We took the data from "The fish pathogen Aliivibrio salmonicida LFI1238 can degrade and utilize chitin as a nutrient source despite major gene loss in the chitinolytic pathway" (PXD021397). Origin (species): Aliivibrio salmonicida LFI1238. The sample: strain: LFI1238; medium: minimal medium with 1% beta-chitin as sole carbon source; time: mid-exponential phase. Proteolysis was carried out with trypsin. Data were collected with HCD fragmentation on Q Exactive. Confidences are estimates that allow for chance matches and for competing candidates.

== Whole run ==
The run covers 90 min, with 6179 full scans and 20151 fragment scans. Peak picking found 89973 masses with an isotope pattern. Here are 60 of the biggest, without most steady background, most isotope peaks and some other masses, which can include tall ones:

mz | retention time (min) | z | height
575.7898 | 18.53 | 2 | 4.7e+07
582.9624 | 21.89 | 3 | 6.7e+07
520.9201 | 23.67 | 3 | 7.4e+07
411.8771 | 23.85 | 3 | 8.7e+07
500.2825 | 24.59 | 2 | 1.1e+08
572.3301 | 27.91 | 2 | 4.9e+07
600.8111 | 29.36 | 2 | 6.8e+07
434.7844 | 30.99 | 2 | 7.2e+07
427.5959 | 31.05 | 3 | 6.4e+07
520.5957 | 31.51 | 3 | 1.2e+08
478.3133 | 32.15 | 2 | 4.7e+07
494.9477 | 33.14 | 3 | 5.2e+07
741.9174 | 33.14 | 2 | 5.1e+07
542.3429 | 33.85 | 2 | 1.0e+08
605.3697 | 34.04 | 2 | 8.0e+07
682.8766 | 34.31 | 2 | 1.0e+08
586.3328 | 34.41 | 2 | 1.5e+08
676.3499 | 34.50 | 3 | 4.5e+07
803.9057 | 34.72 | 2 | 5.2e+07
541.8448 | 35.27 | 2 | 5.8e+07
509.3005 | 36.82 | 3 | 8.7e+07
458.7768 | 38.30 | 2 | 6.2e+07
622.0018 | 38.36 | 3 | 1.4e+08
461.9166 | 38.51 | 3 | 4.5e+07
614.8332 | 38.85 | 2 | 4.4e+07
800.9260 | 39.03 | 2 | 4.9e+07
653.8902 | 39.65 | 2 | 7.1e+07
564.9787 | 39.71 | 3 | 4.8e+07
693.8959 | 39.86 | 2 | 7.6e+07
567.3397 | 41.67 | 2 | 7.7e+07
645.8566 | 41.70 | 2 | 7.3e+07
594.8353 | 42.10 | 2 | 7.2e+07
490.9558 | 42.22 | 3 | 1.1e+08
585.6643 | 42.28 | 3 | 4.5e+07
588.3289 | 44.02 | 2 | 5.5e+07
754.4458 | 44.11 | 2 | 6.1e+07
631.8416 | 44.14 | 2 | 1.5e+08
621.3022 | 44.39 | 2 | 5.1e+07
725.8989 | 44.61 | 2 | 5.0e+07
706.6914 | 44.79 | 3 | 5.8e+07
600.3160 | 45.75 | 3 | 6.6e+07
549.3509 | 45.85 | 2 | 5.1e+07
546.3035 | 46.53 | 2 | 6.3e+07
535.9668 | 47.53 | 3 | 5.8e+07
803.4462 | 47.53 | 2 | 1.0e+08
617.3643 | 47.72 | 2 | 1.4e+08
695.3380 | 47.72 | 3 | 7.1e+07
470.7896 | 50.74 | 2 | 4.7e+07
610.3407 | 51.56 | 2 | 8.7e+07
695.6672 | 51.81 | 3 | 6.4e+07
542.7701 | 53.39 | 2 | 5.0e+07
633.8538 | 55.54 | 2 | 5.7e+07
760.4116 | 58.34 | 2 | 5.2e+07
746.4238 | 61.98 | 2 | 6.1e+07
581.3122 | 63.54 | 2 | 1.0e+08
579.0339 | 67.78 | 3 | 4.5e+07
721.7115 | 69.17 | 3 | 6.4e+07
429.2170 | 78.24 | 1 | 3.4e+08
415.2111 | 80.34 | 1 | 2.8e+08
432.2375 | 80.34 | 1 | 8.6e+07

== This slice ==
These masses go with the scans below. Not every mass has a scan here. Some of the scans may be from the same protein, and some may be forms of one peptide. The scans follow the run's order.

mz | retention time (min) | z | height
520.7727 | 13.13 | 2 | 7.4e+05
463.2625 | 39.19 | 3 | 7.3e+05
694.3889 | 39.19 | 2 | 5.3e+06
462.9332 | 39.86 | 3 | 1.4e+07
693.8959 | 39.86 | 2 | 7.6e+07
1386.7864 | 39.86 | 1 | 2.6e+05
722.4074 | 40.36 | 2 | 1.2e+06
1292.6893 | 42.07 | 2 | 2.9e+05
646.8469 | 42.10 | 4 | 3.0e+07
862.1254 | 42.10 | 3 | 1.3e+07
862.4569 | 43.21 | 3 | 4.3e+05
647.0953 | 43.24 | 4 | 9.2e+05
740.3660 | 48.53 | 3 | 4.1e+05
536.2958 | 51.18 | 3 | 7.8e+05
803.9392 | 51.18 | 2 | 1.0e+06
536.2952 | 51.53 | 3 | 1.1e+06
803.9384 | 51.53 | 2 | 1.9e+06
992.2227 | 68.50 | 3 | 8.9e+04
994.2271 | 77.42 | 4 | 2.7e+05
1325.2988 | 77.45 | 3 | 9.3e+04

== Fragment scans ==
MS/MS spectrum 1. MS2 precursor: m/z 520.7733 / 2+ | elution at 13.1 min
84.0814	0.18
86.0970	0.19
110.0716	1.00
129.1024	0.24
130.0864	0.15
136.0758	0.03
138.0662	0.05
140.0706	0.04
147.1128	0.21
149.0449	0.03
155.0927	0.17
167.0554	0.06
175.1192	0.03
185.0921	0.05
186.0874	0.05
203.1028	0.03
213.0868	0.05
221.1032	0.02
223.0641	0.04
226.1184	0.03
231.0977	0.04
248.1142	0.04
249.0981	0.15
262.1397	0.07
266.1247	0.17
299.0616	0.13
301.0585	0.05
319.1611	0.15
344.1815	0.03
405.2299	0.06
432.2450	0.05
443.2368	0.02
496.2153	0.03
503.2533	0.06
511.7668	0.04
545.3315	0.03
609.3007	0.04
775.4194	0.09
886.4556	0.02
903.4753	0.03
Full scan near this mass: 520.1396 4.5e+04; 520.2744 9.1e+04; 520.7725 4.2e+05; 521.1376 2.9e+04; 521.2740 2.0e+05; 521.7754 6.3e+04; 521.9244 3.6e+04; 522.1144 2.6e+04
Potential peptides: {"HQTELLGDK": "99%"}
Peak annotations: 84.08 = immonium K-NH3, 86.10 = immonium L/I, 110.07 = immonium H, 129.10 = y1-H2O+, 130.09 = y1-NH3+, 147.11 = y1+, 203.10 = internal TE-CO, 213.09 = internal TE-H2O, 231.10 = internal TE, 248.11 = b2-H2O+, 249.10 = b2-NH3+, 262.14 = y2+, 266.12 = b2+, 319.16 = y3+, 344.18 = internal TEL, 432.25 = y4+, 443.24 = y8-H2O++, 496.22 = b4+, 511.77 = p-H2O++, 545.33 = y5+, 609.30 = b5+, 775.42 = y7+, 886.46 = y8-NH3+, 903.48 = y8+

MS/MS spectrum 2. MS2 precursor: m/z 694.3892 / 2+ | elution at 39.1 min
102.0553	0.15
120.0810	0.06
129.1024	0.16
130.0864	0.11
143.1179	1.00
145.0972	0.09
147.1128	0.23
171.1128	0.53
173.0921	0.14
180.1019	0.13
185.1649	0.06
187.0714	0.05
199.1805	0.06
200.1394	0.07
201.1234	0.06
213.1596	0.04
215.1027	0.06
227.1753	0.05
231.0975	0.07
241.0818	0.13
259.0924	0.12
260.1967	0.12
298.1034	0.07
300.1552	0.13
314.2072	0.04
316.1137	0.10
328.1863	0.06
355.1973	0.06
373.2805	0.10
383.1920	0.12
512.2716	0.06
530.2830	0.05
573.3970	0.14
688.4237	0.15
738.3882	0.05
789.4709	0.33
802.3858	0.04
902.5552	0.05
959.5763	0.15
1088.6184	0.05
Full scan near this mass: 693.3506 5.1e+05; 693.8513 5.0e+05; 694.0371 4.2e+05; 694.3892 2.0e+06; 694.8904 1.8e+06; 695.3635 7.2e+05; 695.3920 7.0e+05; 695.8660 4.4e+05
Potential peptides: {"GIEEGITN[Deamidated]SILIK": "99%"}
Peak annotations: 102.06 = immonium E, 129.10 = y1-H2O+, 130.09 = y1-NH3+, 143.12 = a2+, 147.11 = y1+, 171.11 = b2+, 187.07 = internal EG, 199.18 = internal IL-CO, 201.12 = internal SI, 227.18 = internal IL, 231.10 = internal EE-CO, 241.08 = internal EE-H2O, 259.09 = internal EE, 260.20 = y2+, 298.10 = internal EEG-H2O, 300.16 = b3+, 314.21 = internal SIL, 316.11 = internal EEG, 373.28 = y3+, 573.40 = y5+, 688.42 = y6+, 789.47 = y7+, 902.56 = y8+, 959.58 = y9+, 1088.62 = y10+

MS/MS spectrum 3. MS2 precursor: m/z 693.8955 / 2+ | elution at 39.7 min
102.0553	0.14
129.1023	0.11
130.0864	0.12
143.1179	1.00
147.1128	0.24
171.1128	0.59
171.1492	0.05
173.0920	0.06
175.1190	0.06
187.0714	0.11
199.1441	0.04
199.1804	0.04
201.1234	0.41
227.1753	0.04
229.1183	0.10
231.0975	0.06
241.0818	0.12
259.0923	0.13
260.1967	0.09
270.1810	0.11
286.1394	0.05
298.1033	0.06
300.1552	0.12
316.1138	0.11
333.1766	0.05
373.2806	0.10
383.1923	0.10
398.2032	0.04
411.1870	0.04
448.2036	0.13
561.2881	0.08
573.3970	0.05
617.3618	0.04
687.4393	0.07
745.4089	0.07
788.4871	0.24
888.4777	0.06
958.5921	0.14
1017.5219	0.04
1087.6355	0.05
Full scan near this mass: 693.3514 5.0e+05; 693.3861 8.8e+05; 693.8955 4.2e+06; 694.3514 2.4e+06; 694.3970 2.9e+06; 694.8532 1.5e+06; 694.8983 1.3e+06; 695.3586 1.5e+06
Compared with scan 2, this peptide measures about 0.99 Da lighter. The peaks in common include scan 2's b2+, b3+, y1+, y2+, y3+ and y5+. Shifted by that mass: that scan's y6+ to 687.44, y7+ to 788.49, y9+ to 958.59, y10+ to 1087.64.
Potential peptides: {"GIEEGITNSILIK": "99%"}
Peak annotations: 102.06 = immonium E, 129.10 = y1-H2O+, 130.09 = y1-NH3+, 143.12 = a2+, 147.11 = y1+, 171.11 = b2+, 187.07 = internal EG, 199.18 = internal IL-CO, 201.12 = internal SI, 227.18 = internal IL, 231.10 = internal EE-CO, 241.08 = internal EE-H2O, 259.09 = internal EE, 260.20 = y2+, 298.10 = internal EEG-H2O, 300.16 = b3+, 316.11 = internal EEG, 373.28 = y3+, 411.19 = b4-H2O+, 573.40 = y5+, 687.44 = y6+, 788.49 = y7+, 958.59 = y9+, 1087.64 = y10+

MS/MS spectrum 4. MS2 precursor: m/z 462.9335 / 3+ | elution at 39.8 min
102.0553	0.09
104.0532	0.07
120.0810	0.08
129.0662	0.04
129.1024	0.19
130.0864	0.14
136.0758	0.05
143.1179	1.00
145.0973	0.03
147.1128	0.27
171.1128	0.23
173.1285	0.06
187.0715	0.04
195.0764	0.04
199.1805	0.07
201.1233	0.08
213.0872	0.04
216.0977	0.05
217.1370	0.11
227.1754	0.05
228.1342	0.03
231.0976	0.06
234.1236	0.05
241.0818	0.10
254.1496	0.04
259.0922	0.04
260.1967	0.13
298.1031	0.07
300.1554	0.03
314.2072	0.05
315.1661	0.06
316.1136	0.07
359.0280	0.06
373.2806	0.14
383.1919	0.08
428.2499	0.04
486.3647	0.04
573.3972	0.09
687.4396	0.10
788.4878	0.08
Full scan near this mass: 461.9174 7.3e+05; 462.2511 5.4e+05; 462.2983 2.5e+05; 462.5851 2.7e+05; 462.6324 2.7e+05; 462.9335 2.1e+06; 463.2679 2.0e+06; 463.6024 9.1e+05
Same neutral mass as scan 3, at another charge and at about the same time. The peaks in common include scan 3's b2+, b3+, y1+, y2+, y3+, y5+, y6+ and y7+.
Potential peptides: {"GIEEGITNSILIK": "99%"}
Peak annotations: 102.06 = immonium E, 129.10 = y1-H2O+, 130.09 = y1-NH3+, 143.12 = a2+, 147.11 = y1+, 171.11 = b2+, 173.13 = internal SI-CO, 187.07 = internal EG, 199.18 = internal IL-CO, 201.12 = internal SI, 216.10 = internal TN, 227.18 = internal IL, 231.10 = internal EE-CO, 241.08 = internal EE-H2O, 259.09 = internal EE, 260.20 = y2+, 298.10 = internal EEG-H2O, 300.16 = b3+, 314.21 = internal SIL, 315.17 = internal NSI, 316.11 = internal EEG, 373.28 = y3+, 428.25 = internal NSIL, 486.36 = y4+, 573.40 = y5+, 687.44 = y6+, 788.49 = y7+

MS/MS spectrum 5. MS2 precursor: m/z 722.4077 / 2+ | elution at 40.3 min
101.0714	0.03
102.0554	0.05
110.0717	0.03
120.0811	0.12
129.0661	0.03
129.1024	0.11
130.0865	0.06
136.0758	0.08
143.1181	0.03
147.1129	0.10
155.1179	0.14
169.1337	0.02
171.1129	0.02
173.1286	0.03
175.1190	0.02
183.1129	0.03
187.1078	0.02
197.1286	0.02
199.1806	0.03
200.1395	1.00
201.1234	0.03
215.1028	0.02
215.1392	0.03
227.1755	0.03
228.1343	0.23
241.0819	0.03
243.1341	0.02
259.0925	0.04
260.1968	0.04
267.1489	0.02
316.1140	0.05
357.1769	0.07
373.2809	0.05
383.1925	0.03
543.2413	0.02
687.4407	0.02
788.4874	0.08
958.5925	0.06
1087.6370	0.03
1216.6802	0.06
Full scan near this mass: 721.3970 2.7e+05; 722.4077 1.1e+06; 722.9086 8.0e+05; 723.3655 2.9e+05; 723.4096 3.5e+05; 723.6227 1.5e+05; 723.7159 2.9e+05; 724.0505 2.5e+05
Relative to scan 4, this peptide measures about 57.02 Da heavier. The peaks in common include that scan's y1+, y2+, y3+, y6+ and y7+. Moved by the same mass: scan 4's b2+ to 228.13, b3+ to 357.18.
Potential peptides: {"[Carbamidomethyl]-GIEEGITNSILIK": "70%", "other": "30%"}
Peak annotations: 102.06 = immonium E, 129.10 = y1-H2O+, 130.09 = y1-NH3+, 143.12 = internal GI-CO, 147.11 = y1+, 171.11 = internal GI, 173.13 = internal SI-CO, 183.11 = internal SI-H2O, 197.13 = internal IT-H2O, 199.18 = internal IL-CO, 200.14 = a2+, 201.12 = internal SI, 215.14 = internal IT, 227.18 = internal IL, 228.13 = b2+, 241.08 = internal EE-H2O, 243.13 = internal IE, 259.09 = internal EE, 260.20 = y2+, 316.11 = internal EEG, 357.18 = b3+, 373.28 = y3+, 543.24 = b5+, 687.44 = y6+, 788.49 = y7+, 958.59 = y9+, 1087.64 = y10+, 1216.68 = y11+

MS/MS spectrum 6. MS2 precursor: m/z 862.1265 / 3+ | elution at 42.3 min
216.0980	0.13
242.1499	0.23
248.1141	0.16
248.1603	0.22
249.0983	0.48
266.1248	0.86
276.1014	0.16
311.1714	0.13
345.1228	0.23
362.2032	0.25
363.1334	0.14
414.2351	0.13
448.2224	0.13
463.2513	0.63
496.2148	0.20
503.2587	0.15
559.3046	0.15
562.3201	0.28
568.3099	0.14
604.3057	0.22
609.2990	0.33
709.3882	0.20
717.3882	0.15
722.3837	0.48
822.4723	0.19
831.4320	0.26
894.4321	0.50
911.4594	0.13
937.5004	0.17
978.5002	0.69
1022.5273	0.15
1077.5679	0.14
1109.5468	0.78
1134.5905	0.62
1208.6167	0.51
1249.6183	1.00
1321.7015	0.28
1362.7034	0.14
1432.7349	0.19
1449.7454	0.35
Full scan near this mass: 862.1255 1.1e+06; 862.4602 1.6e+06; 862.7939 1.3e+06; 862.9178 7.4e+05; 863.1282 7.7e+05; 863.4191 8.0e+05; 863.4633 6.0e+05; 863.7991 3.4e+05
Relative to scan 1, this peptide measures about 1543.83 Da heavier. Shared peaks include that scan's b2+, b4+ and b5+.
Potential peptides: {"HQTELLGDKIQLVGDDLFVTNTK": "99%"}
Peak annotations: 216.10 = internal TN, 242.15 = internal IQ, 248.11 = b2-H2O+, 248.16 = y2+, 249.10 = b2-NH3+, 266.12 = b2+, 362.20 = y3+, 414.24 = internal LGDK, 463.25 = y4+, 496.21 = b4+, 503.26 = b9-NH3++, 559.30 = b10-H2O++, 562.32 = y5+, 568.31 = b10++, 609.30 = b5+, 709.39 = y6+, 722.38 = b6+, 822.47 = y7+, 894.43 = b8+, 937.50 = y8+, 1022.53 = b9+, 1109.55 = y10+, 1208.62 = y11+, 1321.70 = y12+, 1432.73 = y13-NH3+

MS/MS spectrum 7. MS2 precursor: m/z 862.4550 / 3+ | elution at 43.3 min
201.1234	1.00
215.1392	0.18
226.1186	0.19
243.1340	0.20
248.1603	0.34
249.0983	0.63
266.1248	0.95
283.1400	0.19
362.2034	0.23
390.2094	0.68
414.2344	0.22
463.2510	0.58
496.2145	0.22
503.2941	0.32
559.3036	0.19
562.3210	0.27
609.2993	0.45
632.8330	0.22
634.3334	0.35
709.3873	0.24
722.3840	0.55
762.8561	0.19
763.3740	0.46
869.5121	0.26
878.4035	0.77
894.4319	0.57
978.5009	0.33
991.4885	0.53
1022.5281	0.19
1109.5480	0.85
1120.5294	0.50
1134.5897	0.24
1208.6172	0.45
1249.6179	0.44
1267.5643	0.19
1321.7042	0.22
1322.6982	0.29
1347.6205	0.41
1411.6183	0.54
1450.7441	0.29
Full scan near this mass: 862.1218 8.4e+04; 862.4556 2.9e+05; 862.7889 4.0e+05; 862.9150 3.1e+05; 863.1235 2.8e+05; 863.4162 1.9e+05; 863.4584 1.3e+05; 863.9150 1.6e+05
Compared with scan 6, the neutral mass is about 0.99 Da heavier. Recurring here: that scan's y2+, y3+, y4+, y5+, y6+, y10+, y11+ and y12+.
Potential peptides: {"HQTELLGDKIQ[Deamidated]LVGDDLFVTNTK": "98%"}
Peak annotations: 201.12 = internal VT, 215.14 = internal EL-CO, 243.13 = internal EL, 248.16 = y2+, 249.10 = b2-NH3+, 266.12 = b2+, 362.20 = y3+, 390.21 = b7++, 414.23 = internal LGDK, 463.25 = y4+, 496.21 = b4+, 559.30 = b10-H2O++, 562.32 = y5+, 609.30 = b5+, 632.83 = b11++, 709.39 = y6+, 722.38 = b6+, 894.43 = b8+, 1022.53 = b9+, 1109.55 = y10+, 1208.62 = y11+, 1321.70 = y12+, 1322.70 = y12+ iso1, 1450.74 = y13+

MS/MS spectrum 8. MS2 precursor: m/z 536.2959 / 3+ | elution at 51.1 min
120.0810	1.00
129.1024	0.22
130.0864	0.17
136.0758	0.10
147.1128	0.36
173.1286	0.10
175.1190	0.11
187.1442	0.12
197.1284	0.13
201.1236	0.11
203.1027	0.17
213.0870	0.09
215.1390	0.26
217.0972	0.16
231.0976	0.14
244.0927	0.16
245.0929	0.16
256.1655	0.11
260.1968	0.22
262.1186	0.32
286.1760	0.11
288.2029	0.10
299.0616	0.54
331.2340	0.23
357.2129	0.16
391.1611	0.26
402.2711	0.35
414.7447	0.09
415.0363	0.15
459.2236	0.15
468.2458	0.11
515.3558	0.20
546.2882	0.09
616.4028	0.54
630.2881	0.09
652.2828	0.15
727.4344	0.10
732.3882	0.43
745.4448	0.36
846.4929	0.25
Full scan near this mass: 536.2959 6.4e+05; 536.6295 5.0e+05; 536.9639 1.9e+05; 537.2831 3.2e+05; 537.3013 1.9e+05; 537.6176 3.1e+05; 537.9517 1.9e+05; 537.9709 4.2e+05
Potential peptides: {"FNQ[Deamidated]IGSLTETLAAIK": "98%"}
Peak annotations: 120.08 = immonium F, 129.10 = y1-H2O+, 130.09 = y1-NH3+, 147.11 = y1+, 173.13 = internal SL-CO, 187.14 = internal LT-CO, 197.13 = internal LT-H2O, 201.12 = internal SL, 203.10 = internal TE-CO, 213.09 = internal TE-H2O, 215.14 = internal LT, 231.10 = internal TE, 244.09 = internal NQ[Deamidated], 245.09 = b2-NH3+, 256.17 = internal LAA, 260.20 = y2+, 262.12 = b2+, 286.18 = internal TLA, 331.23 = y3+, 357.21 = internal TLAA, 391.16 = b3+, 402.27 = y4+, 414.74 = y8-H2O++, 515.36 = y5+, 616.40 = y6+, 630.29 = b6-H2O+, 727.43 = y7-H2O+, 745.44 = y7+, 846.49 = y8+

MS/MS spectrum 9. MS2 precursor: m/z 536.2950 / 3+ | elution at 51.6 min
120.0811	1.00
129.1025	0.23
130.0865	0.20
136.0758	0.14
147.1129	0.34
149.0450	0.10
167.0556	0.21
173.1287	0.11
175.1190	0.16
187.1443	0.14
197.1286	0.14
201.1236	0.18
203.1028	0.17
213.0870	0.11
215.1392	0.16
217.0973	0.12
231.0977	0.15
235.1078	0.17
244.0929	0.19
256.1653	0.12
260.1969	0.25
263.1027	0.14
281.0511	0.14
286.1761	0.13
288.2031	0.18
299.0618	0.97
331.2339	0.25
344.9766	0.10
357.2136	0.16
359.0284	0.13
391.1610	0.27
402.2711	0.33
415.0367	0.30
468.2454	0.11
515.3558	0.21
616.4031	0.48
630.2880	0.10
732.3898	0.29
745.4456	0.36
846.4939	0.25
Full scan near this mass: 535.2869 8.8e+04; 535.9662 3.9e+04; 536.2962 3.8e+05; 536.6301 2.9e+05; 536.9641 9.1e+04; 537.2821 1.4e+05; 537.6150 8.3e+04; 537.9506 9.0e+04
Same precursor as scan 8 and at about the same time. A modification may sit on another residue here, which would move the fragments between the two sites. Shared peaks include that scan's y1+, y2+, y3+, y4+, y5+, y6+, y7+ and y8+.
Potential peptides: {"FN[Deamidated]QIGSLTETLAAIK": "95%"}
Peak annotations: 120.08 = immonium F, 129.10 = y1-H2O+, 130.09 = y1-NH3+, 147.11 = y1+, 173.13 = internal SL-CO, 187.14 = internal LT-CO, 197.13 = internal LT-H2O, 201.12 = internal SL, 203.10 = internal TE-CO, 213.09 = internal TE-H2O, 215.14 = internal LT, 231.10 = internal TE, 235.11 = a2+, 244.09 = internal N[Deamidated]Q, 256.17 = internal LAA, 260.20 = y2+, 263.10 = b2+, 286.18 = internal TLA, 331.23 = y3+, 357.21 = internal TLAA, 391.16 = b3+, 402.27 = y4+, 515.36 = y5+, 616.40 = y6+, 630.29 = b6-H2O+, 745.45 = y7+, 846.49 = y8+

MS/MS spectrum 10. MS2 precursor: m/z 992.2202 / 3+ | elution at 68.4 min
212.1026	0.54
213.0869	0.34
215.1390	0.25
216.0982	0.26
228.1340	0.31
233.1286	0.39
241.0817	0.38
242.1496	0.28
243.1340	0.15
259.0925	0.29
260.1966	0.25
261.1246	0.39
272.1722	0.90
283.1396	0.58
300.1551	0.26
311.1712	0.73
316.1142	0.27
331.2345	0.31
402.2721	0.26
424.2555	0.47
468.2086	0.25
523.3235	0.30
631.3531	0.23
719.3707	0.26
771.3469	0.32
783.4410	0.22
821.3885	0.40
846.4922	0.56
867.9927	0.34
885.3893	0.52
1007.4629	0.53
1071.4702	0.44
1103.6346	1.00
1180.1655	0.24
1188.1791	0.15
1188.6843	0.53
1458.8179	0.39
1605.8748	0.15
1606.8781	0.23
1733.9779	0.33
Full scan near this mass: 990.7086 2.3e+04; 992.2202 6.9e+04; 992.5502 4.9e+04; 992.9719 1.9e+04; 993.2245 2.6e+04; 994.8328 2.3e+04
Potential peptides: {"GIEEGITNSILIKFNQIGSLTETLAAIK selected as M+1": "50%", "GIEEGITN[Deamidated]SILIKFNQIGSLTETLAAIK": "40%"}
Either deamidation, or the instrument picked a heavier isotope.
Peak annotations (best match): 260.20 = y2+, 300.16 = b3+, 316.11 = internal EEG, 331.23 = y3+, 402.27 = y4+, 468.21 = b5-H2O+, 846.49 = y8+, 1103.63 = y11+, 1188.18 = y22++, 1188.68 = y22++ iso1, 1458.82 = y14+, 1605.87 = y15+, 1606.88 = y15+ iso1, 1733.98 = y16+

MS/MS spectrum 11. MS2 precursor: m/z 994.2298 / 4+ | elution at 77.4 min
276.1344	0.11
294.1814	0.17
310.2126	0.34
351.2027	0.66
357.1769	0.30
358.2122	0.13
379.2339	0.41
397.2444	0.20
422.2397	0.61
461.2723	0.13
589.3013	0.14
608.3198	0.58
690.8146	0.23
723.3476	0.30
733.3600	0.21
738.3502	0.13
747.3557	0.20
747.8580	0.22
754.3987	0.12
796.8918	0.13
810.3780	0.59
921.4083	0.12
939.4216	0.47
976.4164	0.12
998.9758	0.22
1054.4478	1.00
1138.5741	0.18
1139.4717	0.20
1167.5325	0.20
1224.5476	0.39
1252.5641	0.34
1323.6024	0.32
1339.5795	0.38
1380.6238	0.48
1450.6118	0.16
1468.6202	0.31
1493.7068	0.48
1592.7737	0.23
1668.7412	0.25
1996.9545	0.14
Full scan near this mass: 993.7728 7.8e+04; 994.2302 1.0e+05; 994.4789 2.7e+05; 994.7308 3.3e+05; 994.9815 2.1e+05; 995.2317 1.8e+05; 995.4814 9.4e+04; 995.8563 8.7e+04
Potential peptides: {"FTAEEFNHYLAGLVEQFPIVSIEDGLDESDWAGFK": "99%"}
Peak annotations: 276.13 = internal QF, 294.18 = y2+, 310.21 = internal PIV, 351.20 = y3+, 357.18 = internal VEQ, 358.21 = internal FPI, 397.24 = internal PIVS, 422.24 = y4+, 608.32 = y5+, 690.81 = b12++, 723.35 = y6+, 738.35 = b13-H2O++, 747.36 = b13++, 747.86 = b13++ iso1, 796.89 = b14++, 810.38 = y7+, 921.41 = y8-H2O+, 939.42 = y8+, 976.42 = b8+, 998.98 = b17++, 1054.45 = y9+, 1139.47 = b9+, 1167.53 = y10+, 1224.55 = y11+, 1252.56 = b10+, 1323.60 = b11+, 1339.58 = y12+, 1380.62 = b12+, 1450.61 = y13-H2O+, 1468.62 = y13+, 1493.71 = b13+, 1592.77 = b14+, 1668.74 = y15+, 1996.95 = b17+

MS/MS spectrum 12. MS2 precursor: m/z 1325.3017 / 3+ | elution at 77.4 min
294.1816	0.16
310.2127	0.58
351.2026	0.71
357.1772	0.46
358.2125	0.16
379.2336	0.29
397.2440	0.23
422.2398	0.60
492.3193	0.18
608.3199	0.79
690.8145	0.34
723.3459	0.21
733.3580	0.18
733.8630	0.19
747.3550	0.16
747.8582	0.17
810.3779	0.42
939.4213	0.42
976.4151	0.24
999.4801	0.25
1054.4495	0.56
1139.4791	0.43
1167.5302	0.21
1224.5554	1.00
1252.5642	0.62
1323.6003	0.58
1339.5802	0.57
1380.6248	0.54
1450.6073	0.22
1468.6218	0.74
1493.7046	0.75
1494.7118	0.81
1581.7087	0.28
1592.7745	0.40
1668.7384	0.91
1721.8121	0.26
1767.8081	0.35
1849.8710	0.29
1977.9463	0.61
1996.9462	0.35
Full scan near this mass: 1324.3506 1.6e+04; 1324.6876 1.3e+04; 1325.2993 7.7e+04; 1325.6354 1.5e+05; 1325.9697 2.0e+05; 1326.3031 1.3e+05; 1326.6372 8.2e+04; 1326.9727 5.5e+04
Same neutral mass as scan 11, at another charge and at about the same time. The peaks in common include scan 11's y7+, y8+, y9+, y10+, y11+, y12+, y13+ and y15+.
Potential peptides: {"FTAEEFNHYLAGLVEQFPIVSIEDGLDESDWAGFK": "99%"}
Peak annotations: 294.18 = y2+, 310.21 = internal PIV, 351.20 = y3+, 357.18 = internal VEQ, 358.21 = internal FPI, 397.24 = internal PIVS, 422.24 = y4+, 608.32 = y5+, 690.81 = b12++, 723.35 = y6+, 747.36 = b13++, 747.86 = b13++ iso1, 810.38 = y7+, 939.42 = y8+, 976.42 = b8+, 1054.45 = y9+, 1139.48 = b9+, 1167.53 = y10+, 1224.56 = y11+, 1252.56 = b10+, 1323.60 = b11+, 1339.58 = y12+, 1380.62 = b12+, 1450.61 = y13-H2O+, 1468.62 = y13+, 1493.70 = b13+, 1494.71 = b13+ iso1, 1581.71 = y14+, 1592.77 = b14+, 1668.74 = y15+, 1721.81 = b15+, 1767.81 = y16+, 1849.87 = b16+, 1977.95 = y18+, 1996.95 = b17+

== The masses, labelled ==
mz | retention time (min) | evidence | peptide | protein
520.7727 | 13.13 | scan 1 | HQTELLGDK | eno
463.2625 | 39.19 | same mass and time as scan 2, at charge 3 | GIEEGITN[Deamidated]SILIK | eno
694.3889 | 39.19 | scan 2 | GIEEGITN[Deamidated]SILIK | eno
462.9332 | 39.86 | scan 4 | GIEEGITNSILIK | eno
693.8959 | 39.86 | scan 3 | GIEEGITNSILIK | eno
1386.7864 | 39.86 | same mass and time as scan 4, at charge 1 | GIEEGITNSILIK | eno
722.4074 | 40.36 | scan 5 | [Carbamidomethyl]-GIEEGITNSILIK (uncertain) | eno, if the peptide is right
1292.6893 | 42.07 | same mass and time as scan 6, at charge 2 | HQTELLGDKIQLVGDDLFVTNTK | eno
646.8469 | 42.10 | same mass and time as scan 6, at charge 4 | HQTELLGDKIQLVGDDLFVTNTK | eno
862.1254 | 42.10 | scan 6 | HQTELLGDKIQLVGDDLFVTNTK | eno
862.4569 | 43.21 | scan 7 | HQTELLGDKIQ[Deamidated]LVGDDLFVTNTK | eno
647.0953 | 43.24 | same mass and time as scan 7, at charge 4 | HQTELLGDKIQ[Deamidated]LVGDDLFVTNTK | eno
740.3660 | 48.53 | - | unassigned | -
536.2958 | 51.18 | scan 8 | FNQ[Deamidated]IGSLTETLAAIK | eno
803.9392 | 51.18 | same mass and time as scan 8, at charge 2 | FNQ[Deamidated]IGSLTETLAAIK | eno
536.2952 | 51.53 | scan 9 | FN[Deamidated]QIGSLTETLAAIK | eno
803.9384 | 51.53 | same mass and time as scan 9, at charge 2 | FN[Deamidated]QIGSLTETLAAIK | eno
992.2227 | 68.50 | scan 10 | GIEEGITNSILIKFNQIGSLTETLAAIK selected as M+1 (uncertain) | eno
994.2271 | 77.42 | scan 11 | FTAEEFNHYLAGLVEQFPIVSIEDGLDESDWAGFK | eno
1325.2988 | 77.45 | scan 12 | FTAEEFNHYLAGLVEQFPIVSIEDGLDESDWAGFK | eno

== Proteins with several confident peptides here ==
- Scans 1, 2, 3, 4, 6, 7, 8, 9, 10, 11 and 12: 6 peptides of Enolase (eno, B6EKL8). These scans cover residues 269-326 and 331-358 of its 432 residues. Scan 5 may belong here too.